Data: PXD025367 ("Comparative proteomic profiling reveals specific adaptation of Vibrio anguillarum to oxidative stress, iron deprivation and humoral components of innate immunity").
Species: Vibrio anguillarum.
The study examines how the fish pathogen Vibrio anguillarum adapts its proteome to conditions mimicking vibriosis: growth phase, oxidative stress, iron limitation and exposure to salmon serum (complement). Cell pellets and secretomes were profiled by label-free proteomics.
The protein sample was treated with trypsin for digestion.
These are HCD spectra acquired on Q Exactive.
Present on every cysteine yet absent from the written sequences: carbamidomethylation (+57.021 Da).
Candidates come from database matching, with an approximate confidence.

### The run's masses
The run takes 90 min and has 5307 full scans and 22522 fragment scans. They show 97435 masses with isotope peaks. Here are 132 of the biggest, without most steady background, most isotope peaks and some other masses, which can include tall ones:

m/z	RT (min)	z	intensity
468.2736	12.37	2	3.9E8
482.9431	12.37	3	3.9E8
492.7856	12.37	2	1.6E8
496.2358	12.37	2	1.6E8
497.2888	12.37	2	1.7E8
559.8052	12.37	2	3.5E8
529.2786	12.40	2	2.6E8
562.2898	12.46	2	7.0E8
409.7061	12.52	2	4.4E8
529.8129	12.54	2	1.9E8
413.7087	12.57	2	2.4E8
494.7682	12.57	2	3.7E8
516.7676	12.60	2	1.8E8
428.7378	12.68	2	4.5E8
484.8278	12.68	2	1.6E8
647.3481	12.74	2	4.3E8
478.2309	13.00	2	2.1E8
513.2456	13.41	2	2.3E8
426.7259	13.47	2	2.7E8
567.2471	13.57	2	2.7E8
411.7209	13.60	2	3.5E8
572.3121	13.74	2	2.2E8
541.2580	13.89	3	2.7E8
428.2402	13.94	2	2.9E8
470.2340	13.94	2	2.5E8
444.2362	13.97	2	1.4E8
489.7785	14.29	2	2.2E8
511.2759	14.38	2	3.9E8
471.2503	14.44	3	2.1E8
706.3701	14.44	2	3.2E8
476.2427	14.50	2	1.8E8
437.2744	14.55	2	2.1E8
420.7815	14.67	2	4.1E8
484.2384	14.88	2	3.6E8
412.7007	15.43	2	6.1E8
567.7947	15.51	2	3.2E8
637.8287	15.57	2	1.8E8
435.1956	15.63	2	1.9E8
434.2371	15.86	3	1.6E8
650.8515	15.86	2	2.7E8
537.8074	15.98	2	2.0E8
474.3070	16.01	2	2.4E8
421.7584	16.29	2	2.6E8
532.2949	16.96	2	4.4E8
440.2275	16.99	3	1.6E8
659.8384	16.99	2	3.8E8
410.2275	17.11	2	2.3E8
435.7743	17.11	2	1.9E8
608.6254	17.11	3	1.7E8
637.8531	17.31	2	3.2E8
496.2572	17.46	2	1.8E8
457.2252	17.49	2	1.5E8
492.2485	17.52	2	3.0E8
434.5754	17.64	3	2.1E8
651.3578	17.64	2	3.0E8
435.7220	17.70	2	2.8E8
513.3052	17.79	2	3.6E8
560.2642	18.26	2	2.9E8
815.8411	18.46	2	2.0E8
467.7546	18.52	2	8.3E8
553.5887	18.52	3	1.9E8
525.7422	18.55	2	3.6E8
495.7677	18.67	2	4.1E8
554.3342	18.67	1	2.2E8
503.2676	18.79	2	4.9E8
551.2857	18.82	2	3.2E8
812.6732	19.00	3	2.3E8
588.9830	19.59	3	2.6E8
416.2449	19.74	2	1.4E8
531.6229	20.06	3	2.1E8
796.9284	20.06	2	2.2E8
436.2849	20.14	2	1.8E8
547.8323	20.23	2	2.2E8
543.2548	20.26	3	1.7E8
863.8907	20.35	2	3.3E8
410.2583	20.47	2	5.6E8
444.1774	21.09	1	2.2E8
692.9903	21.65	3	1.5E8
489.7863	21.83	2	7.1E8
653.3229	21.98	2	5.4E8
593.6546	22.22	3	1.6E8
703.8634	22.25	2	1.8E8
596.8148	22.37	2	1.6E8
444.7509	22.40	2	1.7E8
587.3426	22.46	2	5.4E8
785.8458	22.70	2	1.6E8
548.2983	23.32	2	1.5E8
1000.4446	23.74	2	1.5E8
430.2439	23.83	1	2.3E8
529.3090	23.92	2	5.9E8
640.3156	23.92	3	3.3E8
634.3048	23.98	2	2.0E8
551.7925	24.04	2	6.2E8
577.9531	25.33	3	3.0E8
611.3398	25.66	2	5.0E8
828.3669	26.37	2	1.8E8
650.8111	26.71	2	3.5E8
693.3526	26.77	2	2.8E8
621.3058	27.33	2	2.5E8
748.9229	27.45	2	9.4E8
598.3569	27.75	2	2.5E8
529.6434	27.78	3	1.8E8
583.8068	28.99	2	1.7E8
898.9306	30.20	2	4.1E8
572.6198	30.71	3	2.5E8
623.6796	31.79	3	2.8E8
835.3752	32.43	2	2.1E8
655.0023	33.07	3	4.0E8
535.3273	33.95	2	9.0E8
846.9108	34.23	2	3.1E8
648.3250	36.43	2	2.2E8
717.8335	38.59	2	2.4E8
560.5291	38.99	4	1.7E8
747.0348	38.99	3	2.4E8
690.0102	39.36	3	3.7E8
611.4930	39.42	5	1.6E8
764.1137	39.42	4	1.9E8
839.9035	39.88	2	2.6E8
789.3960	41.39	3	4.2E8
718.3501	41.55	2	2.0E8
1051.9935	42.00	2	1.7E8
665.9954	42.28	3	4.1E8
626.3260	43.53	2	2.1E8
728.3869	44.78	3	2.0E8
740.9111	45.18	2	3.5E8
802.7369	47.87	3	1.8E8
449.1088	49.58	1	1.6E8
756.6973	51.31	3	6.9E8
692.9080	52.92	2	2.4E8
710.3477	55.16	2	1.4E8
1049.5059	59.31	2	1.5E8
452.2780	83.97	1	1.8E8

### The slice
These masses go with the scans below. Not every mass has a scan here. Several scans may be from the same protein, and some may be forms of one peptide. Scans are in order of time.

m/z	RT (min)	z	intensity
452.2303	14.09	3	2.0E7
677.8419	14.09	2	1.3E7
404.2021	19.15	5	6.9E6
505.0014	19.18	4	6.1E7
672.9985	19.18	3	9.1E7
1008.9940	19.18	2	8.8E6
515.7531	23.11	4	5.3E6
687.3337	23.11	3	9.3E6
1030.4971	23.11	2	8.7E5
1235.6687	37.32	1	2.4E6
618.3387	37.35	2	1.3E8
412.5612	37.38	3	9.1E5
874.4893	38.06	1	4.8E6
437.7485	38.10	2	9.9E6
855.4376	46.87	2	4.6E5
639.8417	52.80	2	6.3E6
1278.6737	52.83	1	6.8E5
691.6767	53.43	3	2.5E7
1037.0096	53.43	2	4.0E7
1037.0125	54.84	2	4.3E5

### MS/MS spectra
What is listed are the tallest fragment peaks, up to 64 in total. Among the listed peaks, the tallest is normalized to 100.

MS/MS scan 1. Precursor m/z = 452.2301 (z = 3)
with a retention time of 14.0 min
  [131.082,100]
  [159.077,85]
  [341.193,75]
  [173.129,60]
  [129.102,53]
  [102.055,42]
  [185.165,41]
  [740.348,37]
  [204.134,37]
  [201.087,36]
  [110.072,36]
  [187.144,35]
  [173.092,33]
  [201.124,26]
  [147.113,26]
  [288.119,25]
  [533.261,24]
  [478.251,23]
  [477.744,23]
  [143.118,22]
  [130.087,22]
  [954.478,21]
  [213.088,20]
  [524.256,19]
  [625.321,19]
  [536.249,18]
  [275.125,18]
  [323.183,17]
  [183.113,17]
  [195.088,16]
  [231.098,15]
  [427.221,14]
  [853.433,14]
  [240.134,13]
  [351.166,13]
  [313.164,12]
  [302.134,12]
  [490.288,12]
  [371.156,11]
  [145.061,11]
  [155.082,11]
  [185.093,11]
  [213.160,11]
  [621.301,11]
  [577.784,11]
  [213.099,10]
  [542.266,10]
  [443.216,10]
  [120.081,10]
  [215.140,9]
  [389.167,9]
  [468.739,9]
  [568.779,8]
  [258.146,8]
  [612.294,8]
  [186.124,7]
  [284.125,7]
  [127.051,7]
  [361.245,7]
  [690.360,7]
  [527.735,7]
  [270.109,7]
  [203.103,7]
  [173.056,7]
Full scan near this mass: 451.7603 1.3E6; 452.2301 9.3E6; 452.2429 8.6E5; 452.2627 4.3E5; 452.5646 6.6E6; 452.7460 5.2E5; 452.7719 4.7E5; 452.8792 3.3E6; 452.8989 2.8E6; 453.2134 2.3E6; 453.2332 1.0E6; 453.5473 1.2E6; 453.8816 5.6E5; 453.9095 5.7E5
Peak identities:
y1: 147.113
y2: 204.134
y3: 341.193
y4: 478.251
y5: 625.321
y5++: 313.164
y6: 740.348
y7: 853.433
y7++: 427.221
y8: 954.478
y8++: 477.744
y9++: 542.266
y10++: 577.784
y11++: 621.301
b2: 201.124
y1-H2O: 129.102
y1-NH3: 130.087
y2-H2O: 186.124
y3-H2O: 323.183
y8-H2O++: 468.739
y9-H2O++: 533.261
y10-H2O++: 568.779
y11-H2O++: 612.294
b2-H2O: 183.113
a2: 173.129
SA-CO internal: 131.082
SA internal: 159.077
AE-CO internal: 173.092
TL-CO internal: 187.144
HG internal: 195.088
AE internal: 201.087
ET-CO internal: 203.103
ET-H2O internal: 213.088
TL internal: 215.140
ET internal: 231.098
SAE-H2O internal: 270.109
HH internal: 275.125
AET-H2O internal: 284.125
SAE internal: 288.119
AET internal: 302.134
SAET internal: 389.167
Imm-E: 102.055
Imm-H: 110.072
Imm-F: 120.081
Proposed sequence: ISAETLDFHHGK
Confidence: 99%
Source protein: Superoxide dismutase (sodB, A0A191W555)

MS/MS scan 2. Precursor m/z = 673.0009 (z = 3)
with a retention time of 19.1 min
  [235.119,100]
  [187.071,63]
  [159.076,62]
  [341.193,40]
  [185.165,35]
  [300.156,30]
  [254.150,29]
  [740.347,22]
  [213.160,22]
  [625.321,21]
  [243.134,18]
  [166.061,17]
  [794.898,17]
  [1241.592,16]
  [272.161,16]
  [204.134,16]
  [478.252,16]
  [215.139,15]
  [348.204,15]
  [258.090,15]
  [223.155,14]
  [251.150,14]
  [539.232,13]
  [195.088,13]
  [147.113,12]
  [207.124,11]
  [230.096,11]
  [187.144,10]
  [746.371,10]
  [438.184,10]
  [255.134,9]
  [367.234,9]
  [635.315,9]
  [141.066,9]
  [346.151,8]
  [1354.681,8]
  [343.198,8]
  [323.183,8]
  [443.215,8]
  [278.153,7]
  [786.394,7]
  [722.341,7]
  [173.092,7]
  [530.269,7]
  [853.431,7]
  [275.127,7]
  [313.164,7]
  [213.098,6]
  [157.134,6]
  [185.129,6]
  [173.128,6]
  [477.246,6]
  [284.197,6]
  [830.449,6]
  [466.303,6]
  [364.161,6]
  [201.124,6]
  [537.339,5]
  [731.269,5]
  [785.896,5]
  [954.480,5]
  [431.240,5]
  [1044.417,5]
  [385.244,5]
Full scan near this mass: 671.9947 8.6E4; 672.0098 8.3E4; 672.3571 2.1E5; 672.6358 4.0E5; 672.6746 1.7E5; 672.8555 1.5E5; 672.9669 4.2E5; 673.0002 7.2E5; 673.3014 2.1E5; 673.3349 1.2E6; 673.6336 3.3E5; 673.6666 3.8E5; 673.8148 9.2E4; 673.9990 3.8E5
Compared with scan 1, the neutral mass is about 662.31 Da heavier. Shared peaks include scan 1's y2, y3, y4, y5, y5++, y6, y7 and y8.
Peak identities:
y1: 147.113
y2: 204.134
y3: 341.193
y4: 478.252
y5: 625.321
y5++: 313.164
y6: 740.347
y7: 853.431
y8: 954.480
y11: 1241.592
y12: 1354.681
y13++: 746.371
y14++: 794.898
b2: 187.071
b3: 300.156
y3-H2O: 323.183
y6-H2O: 722.341
y14-H2O++: 785.896
a2: 159.076
a3: 272.161
AL-CO internal: 157.134
IS-CO internal: 173.128
AL internal: 185.129
TL-CO internal: 187.144
HG internal: 195.088
IS internal: 201.124
PH-CO internal: 207.124
TL internal: 215.139
HI-CO internal: 223.155
PH internal: 235.119
LE internal: 243.134
HI internal: 251.150
HH internal: 275.127
EPH-H2O internal: 346.151
PHI internal: 348.204
EPH internal: 364.161
LEPH internal: 477.246
PHISAE internal: 635.315
y14-H2O++ isotope: 786.394
Proposed sequence: DALEPHISAETLDFHHGK
Confidence: 99%
Source protein: Superoxide dismutase (sodB, A0A191W555)

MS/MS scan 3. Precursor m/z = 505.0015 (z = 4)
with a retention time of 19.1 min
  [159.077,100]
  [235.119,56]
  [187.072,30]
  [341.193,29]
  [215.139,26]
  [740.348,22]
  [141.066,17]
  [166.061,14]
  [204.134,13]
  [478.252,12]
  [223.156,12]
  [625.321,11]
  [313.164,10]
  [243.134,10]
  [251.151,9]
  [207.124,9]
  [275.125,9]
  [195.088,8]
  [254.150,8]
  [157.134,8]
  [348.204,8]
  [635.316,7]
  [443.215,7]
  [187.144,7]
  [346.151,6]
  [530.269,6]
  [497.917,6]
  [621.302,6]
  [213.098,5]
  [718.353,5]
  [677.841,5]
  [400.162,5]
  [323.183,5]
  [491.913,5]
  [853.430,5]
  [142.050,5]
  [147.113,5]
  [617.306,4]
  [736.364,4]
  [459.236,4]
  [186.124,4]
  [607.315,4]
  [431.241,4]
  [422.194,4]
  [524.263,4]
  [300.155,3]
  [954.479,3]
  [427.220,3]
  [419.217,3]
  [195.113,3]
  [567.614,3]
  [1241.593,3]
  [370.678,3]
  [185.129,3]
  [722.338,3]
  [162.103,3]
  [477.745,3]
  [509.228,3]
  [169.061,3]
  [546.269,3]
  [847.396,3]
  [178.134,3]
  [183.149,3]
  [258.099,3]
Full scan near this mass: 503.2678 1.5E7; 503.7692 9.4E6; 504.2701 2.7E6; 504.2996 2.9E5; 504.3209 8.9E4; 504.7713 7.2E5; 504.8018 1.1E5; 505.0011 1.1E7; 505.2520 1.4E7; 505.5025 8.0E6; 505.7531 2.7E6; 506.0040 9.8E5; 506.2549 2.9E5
The same neutral mass as scan 2, at another charge and at about the same time. Recurring here: scan 2's y3, y4, y5, y5++, y6, y7, y8 and y11.
Peak identities:
y1: 147.113
y2: 204.134
y3: 341.193
y4: 478.252
y5: 625.321
y5++: 313.164
y6: 740.348
y6++: 370.678
y7: 853.430
y7++: 427.220
y8: 954.479
y8++: 477.745
y11: 1241.593
y11++: 621.302
y12++: 677.841
y13+++: 497.917
y14+++: 530.269
b2: 187.072
b3: 300.155
y2-H2O: 186.124
y3-H2O: 323.183
y6-H2O: 722.338
b2-H2O: 169.061
a2: 159.077
AL-CO internal: 157.134
AL internal: 185.129
TL-CO internal: 187.144
HG internal: 195.088
PH-CO internal: 207.124
TL internal: 215.139
HI-CO internal: 223.156
PH internal: 235.119
LE internal: 243.134
HI internal: 251.151
HH internal: 275.125
PHI internal: 348.204
DFH internal: 400.162
FHH internal: 422.194
PHISAE internal: 635.316
Proposed sequence: DALEPHISAETLDFHHGK
Confidence: 99%
Source protein: Superoxide dismutase (sodB, A0A191W555)

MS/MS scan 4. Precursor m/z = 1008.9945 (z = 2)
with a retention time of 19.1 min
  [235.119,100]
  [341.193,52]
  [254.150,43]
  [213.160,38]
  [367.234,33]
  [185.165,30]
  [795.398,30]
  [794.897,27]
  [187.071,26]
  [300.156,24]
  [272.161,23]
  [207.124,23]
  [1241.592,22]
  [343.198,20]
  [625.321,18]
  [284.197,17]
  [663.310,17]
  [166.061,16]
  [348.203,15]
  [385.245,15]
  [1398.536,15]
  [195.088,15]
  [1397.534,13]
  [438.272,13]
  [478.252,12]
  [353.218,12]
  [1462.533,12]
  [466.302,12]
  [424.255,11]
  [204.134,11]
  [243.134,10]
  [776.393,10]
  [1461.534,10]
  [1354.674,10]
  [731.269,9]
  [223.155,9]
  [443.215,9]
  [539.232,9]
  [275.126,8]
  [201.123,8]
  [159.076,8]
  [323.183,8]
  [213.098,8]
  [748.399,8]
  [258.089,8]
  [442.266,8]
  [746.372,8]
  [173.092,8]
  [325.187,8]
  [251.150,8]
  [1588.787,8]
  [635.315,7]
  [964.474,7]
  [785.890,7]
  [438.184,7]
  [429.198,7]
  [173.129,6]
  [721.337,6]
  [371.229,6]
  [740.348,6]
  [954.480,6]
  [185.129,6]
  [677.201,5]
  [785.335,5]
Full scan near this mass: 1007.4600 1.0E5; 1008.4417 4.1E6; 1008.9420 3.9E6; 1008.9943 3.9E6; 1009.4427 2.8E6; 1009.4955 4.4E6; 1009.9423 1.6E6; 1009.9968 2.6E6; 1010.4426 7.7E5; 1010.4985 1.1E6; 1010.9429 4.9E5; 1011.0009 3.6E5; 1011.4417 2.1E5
The same neutral mass as scan 3, in a different charge state and at about the same time. Shared peaks include that scan's b3, y2, y3, y4, y5, y6, y8 and y11.
Peak identities:
y2: 204.134
y3: 341.193
y4: 478.252
y5: 625.321
y6: 740.348
y8: 954.480
y11: 1241.592
y12: 1354.674
y13++: 746.372
y14: 1588.787
y14++: 794.897
b2: 187.071
b3: 300.156
b4: 429.198
b6: 663.310
b7: 776.393
y3-H2O: 323.183
y14-H2O++: 785.890
a2: 159.076
a3: 272.161
a6: 635.315
a7: 748.399
PHI internal: 348.203
y14++ isotope: 795.398
Proposed sequence: DALEPHISAETLDFHHGK
Confidence: 99%
Source protein: Superoxide dismutase (sodB, A0A191W555)
Probable co-eluting peptide: IVATVAPCCSGDMVTCM[Oxidation]K (2+, m/z 1008.44): b2 213.160, b3 284.197, b4 385.245, y6 785.335, y12 1461.534

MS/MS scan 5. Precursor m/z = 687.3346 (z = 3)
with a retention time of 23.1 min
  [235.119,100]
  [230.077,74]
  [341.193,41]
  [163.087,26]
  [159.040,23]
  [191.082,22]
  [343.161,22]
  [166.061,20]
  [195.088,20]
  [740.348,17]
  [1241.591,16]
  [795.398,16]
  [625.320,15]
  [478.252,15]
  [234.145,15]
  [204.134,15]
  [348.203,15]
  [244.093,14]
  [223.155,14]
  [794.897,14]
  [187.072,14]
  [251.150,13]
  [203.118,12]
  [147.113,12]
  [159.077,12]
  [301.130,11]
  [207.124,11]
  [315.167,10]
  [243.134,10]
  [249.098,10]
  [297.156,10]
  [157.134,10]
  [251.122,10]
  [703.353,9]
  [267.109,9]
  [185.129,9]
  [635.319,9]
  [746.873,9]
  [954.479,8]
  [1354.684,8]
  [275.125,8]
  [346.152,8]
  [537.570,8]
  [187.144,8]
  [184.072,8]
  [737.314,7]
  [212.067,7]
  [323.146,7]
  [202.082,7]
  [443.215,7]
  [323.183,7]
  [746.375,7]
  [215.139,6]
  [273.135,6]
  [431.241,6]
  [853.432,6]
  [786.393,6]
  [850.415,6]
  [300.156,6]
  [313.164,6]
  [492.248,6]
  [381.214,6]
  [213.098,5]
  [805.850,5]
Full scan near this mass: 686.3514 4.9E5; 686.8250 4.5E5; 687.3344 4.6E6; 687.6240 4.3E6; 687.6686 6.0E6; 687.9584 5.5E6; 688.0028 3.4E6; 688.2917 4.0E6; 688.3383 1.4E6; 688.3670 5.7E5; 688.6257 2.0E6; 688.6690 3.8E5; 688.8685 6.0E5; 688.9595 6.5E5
Against scan 2, this peptide measures about 43.00 Da heavier. Shared peaks include that scan's y5++, y6, y7, y8, y11, y12, y13++ and y14++. Shifted by that mass: scan 2's b2 to 230.077, b3 to 343.161.
Peak identities:
y1: 147.113
y2: 204.134
y3: 341.193
y4: 478.252
y5: 625.320
y5++: 313.164
y6: 740.348
y7: 853.432
y8: 954.479
y11: 1241.591
y12: 1354.684
y13++: 746.375
y14++: 794.897
b1: 159.040
b2: 230.077
b3: 343.161
y3-H2O: 323.183
y15-H2O++: 850.415
b2-H2O: 212.067
a2: 202.082
a3: 315.167
PHI internal: 348.203
PHISAE internal: 635.319
y13++ isotope: 746.873
y14++ isotope: 795.398
Proposed sequence: [Carbamyl]-DALEPHISAETLDFHHGK
Confidence: 90%
Source protein: Superoxide dismutase (sodB, A0A191W555)

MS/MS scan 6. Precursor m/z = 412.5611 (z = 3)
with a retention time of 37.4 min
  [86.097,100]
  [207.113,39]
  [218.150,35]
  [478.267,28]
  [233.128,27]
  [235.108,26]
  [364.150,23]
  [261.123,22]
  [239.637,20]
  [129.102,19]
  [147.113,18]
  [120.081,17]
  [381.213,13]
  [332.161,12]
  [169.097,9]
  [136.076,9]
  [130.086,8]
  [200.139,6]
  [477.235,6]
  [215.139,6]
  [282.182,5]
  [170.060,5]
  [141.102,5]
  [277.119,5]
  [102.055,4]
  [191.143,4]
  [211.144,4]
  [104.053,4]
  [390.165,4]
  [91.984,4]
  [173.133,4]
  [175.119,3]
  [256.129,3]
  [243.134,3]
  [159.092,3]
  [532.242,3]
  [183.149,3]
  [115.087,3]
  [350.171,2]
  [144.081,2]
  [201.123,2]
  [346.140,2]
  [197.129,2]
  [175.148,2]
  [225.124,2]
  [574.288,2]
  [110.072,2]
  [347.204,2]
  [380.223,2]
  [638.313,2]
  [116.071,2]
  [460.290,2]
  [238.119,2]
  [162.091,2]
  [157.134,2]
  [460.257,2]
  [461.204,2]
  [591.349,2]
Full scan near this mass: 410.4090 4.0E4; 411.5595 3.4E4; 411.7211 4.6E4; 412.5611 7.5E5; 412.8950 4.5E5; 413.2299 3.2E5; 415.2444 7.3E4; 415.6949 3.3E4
Peak identities:
y1: 147.113
y2: 218.150
y3: 381.213
y4: 478.267
y4++: 239.637
y5: 591.349
y7++: 380.223
b2: 235.108
b3: 364.150
b4: 477.235
b5: 574.288
y1-H2O: 129.102
y1-NH3: 130.086
y2-H2O: 200.139
y2-NH3: 201.123
y4-H2O: 460.257
b3-H2O: 346.140
a2: 207.113
PA-CO internal: 141.102
PA internal: 169.097
LP-CO internal: 183.149
LP internal: 211.144
EL-CO internal: 215.139
EL-H2O internal: 225.124
PY-CO internal: 233.128
EL internal: 243.134
PY internal: 261.123
FE internal: 277.119
LPA internal: 282.182
PYA internal: 332.161
Imm-L/I: 86.097
Imm-E: 102.055
Imm-F: 120.081
Imm-Y: 136.076
Proposed sequence: SFELPALPYAK
Confidence: 99%
Source protein: Superoxide dismutase (sodB, A0A191W555)

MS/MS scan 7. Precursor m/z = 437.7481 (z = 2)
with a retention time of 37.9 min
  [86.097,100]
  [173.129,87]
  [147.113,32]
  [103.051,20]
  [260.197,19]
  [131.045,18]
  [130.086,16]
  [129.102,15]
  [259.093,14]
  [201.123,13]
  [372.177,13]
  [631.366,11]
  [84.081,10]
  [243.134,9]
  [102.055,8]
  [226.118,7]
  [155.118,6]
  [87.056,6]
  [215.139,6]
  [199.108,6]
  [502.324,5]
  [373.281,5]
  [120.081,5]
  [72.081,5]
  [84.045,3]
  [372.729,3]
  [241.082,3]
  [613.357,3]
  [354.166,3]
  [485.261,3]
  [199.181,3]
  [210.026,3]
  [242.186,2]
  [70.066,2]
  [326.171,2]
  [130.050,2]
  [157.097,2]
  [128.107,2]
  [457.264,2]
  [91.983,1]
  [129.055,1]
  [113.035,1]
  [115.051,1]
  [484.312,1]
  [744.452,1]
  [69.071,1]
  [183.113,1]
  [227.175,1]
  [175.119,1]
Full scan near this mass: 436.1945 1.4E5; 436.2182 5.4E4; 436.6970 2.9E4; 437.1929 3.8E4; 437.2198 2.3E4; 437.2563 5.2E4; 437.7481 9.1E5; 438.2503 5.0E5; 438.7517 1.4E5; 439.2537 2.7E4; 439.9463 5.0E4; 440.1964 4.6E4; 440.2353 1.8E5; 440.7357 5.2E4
Peak identities:
y1: 147.113
y2: 260.197
y3: 373.281
y4: 502.324
y5: 631.366
y6: 744.452
y6++: 372.729
b1: 131.045
y1-H2O: 129.102
y1-NH3: 130.086
y2-H2O: 242.186
y4-H2O: 484.312
y5-H2O: 613.357
b2-H2O: 226.118
a1: 103.051
II-CO internal: 199.181
LE-CO internal: 215.139
II internal: 227.175
EE-H2O internal: 241.082
LE internal: 243.134
EE internal: 259.093
LEE-H2O internal: 354.166
LEE internal: 372.177
LEEI internal: 485.261
Imm-E-H2O: 84.045
Imm-K-NH3: 84.081
Imm-L/I: 86.097
Imm-E: 102.055
Proposed sequence: [Carbamyl]-SLEEIIK
Confidence: 90%
Source protein: Superoxide dismutase (sodB, A0A191W555)

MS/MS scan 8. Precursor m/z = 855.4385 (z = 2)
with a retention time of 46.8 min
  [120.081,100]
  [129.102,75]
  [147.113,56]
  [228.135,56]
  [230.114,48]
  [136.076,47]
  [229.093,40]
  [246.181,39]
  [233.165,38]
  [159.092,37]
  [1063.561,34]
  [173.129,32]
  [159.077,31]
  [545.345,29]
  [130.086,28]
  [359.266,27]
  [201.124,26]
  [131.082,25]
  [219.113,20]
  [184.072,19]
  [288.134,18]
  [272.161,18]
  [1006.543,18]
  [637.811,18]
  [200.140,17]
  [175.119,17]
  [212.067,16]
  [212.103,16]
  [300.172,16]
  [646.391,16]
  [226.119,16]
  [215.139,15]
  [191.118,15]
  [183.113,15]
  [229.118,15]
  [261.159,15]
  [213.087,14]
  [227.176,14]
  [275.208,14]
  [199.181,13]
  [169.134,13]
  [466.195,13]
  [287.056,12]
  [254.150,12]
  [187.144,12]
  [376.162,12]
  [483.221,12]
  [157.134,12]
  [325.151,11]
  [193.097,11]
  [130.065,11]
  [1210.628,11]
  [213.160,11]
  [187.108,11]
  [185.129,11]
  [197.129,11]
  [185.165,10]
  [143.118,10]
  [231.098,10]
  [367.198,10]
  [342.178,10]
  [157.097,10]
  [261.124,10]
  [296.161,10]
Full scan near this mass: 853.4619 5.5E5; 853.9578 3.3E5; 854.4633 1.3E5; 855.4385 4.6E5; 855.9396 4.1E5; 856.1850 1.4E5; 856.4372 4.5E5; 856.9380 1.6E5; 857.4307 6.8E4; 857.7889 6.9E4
Peak identities:
y1: 147.113
y2: 246.181
y3: 359.266
y4: 545.345
y5: 646.391
y8: 1006.543
y9: 1063.561
y10: 1210.628
b2: 159.077
b3: 272.161
y1-H2O: 129.102
y1-NH3: 130.086
b3-H2O: 254.150
b5-NH3: 483.221
a2: 131.082
INN internal: 342.178
NNF internal: 376.162
Imm-F: 120.081
Imm-W: 159.092
Proposed sequence: SAINNFGSSWTWLVK
Confidence: 99%
Source protein: Superoxide dismutase (sodB, A0A191W555)

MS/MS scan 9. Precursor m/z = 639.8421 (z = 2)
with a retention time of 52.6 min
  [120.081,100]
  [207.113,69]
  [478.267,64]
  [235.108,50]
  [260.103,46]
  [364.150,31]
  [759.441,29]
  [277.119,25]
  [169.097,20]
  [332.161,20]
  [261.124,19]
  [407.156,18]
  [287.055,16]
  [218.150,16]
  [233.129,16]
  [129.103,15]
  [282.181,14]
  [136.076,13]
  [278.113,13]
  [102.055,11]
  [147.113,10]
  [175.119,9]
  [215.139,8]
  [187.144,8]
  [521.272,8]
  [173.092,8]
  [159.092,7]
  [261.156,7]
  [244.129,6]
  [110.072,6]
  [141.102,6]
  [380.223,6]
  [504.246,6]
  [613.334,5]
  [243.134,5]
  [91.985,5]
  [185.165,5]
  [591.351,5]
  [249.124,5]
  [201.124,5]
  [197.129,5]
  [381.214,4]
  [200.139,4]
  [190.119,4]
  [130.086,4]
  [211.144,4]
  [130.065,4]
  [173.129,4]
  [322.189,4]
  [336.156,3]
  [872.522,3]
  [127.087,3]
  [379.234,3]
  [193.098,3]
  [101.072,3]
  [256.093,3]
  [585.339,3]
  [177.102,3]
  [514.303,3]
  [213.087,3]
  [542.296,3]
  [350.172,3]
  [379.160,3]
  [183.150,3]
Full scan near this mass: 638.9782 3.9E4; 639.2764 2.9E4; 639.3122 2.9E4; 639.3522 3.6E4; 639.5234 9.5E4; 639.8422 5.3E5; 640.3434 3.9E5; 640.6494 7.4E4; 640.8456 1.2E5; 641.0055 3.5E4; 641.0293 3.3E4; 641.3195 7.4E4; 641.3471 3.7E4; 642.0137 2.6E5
Relative to scan 6, the neutral mass is about 43.01 Da heavier. Shared peaks include that scan's y1, y2, y3, y4, y5 and y7++. Shifted by that mass: that scan's b2 to 278.113, b3 to 407.156.
Peak identities:
y1: 147.113
y2: 218.150
y3: 381.214
y4: 478.267
y5: 591.351
y7: 759.441
y7++: 380.223
y8: 872.522
b2: 278.113
b3: 407.156
y1-H2O: 129.103
y1-NH3: 130.086
y2-H2O: 200.139
y2-NH3: 201.124
b2-H2O: 260.103
a3: 379.160
PA-CO internal: 141.102
PA internal: 169.097
LP-CO internal: 183.150
YA-CO internal: 207.113
LP internal: 211.144
EL-CO internal: 215.139
PY-CO internal: 233.129
YA internal: 235.108
EL internal: 243.134
FE-CO internal: 249.124
PY internal: 261.124
FE internal: 277.119
LPA internal: 282.181
PYA internal: 332.161
PALP internal: 379.234
PALPY internal: 542.296
PALPYA internal: 613.334
Imm-E: 102.055
Imm-F: 120.081
Imm-Y: 136.076
Proposed sequence: [Carbamyl]-SFELPALPYAK
Confidence: 90%
Source protein: Superoxide dismutase (sodB, A0A191W555)

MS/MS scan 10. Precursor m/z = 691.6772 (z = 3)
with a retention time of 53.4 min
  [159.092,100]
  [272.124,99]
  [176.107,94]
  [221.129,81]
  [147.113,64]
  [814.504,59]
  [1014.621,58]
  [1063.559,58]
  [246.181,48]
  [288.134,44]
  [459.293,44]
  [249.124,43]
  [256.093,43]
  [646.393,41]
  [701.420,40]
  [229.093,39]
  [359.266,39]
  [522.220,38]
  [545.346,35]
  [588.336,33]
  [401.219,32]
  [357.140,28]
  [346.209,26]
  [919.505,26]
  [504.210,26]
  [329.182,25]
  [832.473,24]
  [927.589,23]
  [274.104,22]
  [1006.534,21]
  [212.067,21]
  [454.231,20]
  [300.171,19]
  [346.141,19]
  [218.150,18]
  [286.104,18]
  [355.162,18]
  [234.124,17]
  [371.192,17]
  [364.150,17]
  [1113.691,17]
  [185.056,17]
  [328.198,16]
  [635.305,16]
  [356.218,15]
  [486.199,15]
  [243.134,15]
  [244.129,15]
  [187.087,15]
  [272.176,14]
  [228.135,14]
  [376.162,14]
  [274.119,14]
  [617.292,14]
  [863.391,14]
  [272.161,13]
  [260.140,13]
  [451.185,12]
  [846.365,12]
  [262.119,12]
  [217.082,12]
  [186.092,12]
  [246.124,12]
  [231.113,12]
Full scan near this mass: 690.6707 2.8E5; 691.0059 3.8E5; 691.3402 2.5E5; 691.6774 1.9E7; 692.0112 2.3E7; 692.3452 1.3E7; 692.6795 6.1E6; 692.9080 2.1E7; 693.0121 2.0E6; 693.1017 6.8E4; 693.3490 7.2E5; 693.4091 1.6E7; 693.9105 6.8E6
Compared with scan 8, the neutral mass is about 363.15 Da heavier. The peaks in common include that scan's y1, y2, y3, y4, y5, y8 and y9. Moved by the same mass: that scan's b2 to 522.220 (b5 here), b3 to 635.305 (b6 here).
Peak identities:
y1: 147.113
y2: 246.181
y3: 359.266
y4: 545.346
y5: 646.393
y6: 832.473
y7: 919.505
y8: 1006.534
y9: 1063.559
b2: 249.124
b3: 364.150
b4: 451.185
b5: 522.220
b6: 635.305
b8: 863.391
b2-H2O: 231.113
b3-H2O: 346.141
b5-H2O: 504.210
b6-H2O: 617.292
b8-NH3: 846.365
a2: 221.129
TD internal: 217.082
IN internal: 228.135
NN internal: 229.093
NF-CO internal: 234.124
SW-CO internal: 246.124
DSA-H2O internal: 256.093
WT-CO internal: 260.140
NF internal: 262.119
SAI internal: 272.161
WL-CO internal: 272.176
DSA internal: 274.104
SW internal: 274.119
WT internal: 288.134
WL internal: 300.171
NNF internal: 376.162
TWL internal: 401.219
Imm-W: 159.092
Proposed sequence: FTDSAINNFGSSWTWLVK
Confidence: 99%
Source protein: Superoxide dismutase (sodB, A0A191W555)

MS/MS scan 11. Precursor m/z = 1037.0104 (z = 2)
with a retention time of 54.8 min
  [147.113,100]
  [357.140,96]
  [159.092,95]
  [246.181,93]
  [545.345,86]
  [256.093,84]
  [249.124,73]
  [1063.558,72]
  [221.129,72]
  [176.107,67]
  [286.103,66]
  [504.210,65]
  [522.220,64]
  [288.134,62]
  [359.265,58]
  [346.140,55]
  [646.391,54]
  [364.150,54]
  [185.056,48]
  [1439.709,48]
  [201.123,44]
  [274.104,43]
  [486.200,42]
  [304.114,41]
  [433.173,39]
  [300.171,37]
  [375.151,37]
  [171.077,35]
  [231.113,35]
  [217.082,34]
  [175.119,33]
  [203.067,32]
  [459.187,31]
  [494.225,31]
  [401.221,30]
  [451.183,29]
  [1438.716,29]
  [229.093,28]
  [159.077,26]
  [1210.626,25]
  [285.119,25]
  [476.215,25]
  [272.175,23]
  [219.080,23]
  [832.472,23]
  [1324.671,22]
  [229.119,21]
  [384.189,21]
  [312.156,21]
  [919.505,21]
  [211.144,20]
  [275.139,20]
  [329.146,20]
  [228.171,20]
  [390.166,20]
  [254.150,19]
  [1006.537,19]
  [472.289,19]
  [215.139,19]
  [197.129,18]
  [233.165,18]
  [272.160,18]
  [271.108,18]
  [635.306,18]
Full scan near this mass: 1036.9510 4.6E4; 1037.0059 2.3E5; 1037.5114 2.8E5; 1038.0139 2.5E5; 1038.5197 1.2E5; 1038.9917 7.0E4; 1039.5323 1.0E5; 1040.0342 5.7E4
Same neutral mass as scan 10, in a different charge state. Recurring here: that scan's y2, y3, y4, y5, y6, y7, y8 and y9.
Peak identities:
y1: 147.113
y2: 246.181
y3: 359.265
y4: 545.345
y5: 646.391
y6: 832.472
y7: 919.505
y8: 1006.537
y9: 1063.558
y10: 1210.626
y11: 1324.671
y12: 1438.716
b2: 249.124
b3: 364.150
b4: 451.183
b5: 522.220
b6: 635.306
y2-H2O: 228.171
b2-H2O: 231.113
b3-H2O: 346.140
b4-H2O: 433.173
b5-H2O: 504.210
a2: 221.129
a5: 494.225
SA internal: 159.077
DS-H2O internal: 185.056
DS internal: 203.067
TD internal: 217.082
NN internal: 229.093
SAI-H2O internal: 254.150
DSA-H2O internal: 256.093
SAI internal: 272.160
WL-CO internal: 272.175
DSA internal: 274.104
TDS-H2O internal: 286.103
WT internal: 288.134
WL internal: 300.171
TDS internal: 304.114
TDSA internal: 375.151
TWL internal: 401.221
Imm-W: 159.092
y12 isotope: 1439.709
Proposed sequence: FTDSAINNFGSSWTWLVK
Confidence: 99%
Source protein: Superoxide dismutase (sodB, A0A191W555)

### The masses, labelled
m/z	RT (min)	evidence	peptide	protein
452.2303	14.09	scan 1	ISAETLDFHHGK	sodB
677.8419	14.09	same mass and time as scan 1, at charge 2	ISAETLDFHHGK	sodB
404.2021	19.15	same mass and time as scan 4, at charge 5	DALEPHISAETLDFHHGK	sodB
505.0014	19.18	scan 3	DALEPHISAETLDFHHGK	sodB
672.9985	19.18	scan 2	DALEPHISAETLDFHHGK	sodB
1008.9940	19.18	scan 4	DALEPHISAETLDFHHGK	sodB
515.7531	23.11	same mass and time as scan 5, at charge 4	[Carbamyl]-DALEPHISAETLDFHHGK	sodB
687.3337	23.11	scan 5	[Carbamyl]-DALEPHISAETLDFHHGK	sodB
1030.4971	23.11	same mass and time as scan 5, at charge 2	[Carbamyl]-DALEPHISAETLDFHHGK	sodB
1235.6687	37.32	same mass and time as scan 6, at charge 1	SFELPALPYAK	sodB
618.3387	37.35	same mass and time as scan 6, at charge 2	SFELPALPYAK	sodB
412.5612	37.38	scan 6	SFELPALPYAK	sodB
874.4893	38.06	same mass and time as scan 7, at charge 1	[Carbamyl]-SLEEIIK	sodB
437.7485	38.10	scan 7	[Carbamyl]-SLEEIIK	sodB
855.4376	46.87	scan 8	SAINNFGSSWTWLVK	sodB
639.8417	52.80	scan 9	[Carbamyl]-SFELPALPYAK	sodB
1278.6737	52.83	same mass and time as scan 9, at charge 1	[Carbamyl]-SFELPALPYAK	sodB
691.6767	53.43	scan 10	FTDSAINNFGSSWTWLVK	sodB
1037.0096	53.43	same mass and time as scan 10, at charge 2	FTDSAINNFGSSWTWLVK	sodB
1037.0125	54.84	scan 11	FTDSAINNFGSSWTWLVK	sodB

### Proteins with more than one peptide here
- Scans 1, 2, 3, 4, 5, 6, 7, 8, 9, 10 and 11: 6 peptides of Superoxide dismutase (sodB, A0A191W555). These scans cover residues 2-30, 52-58 and 111-128 of its 194 residues.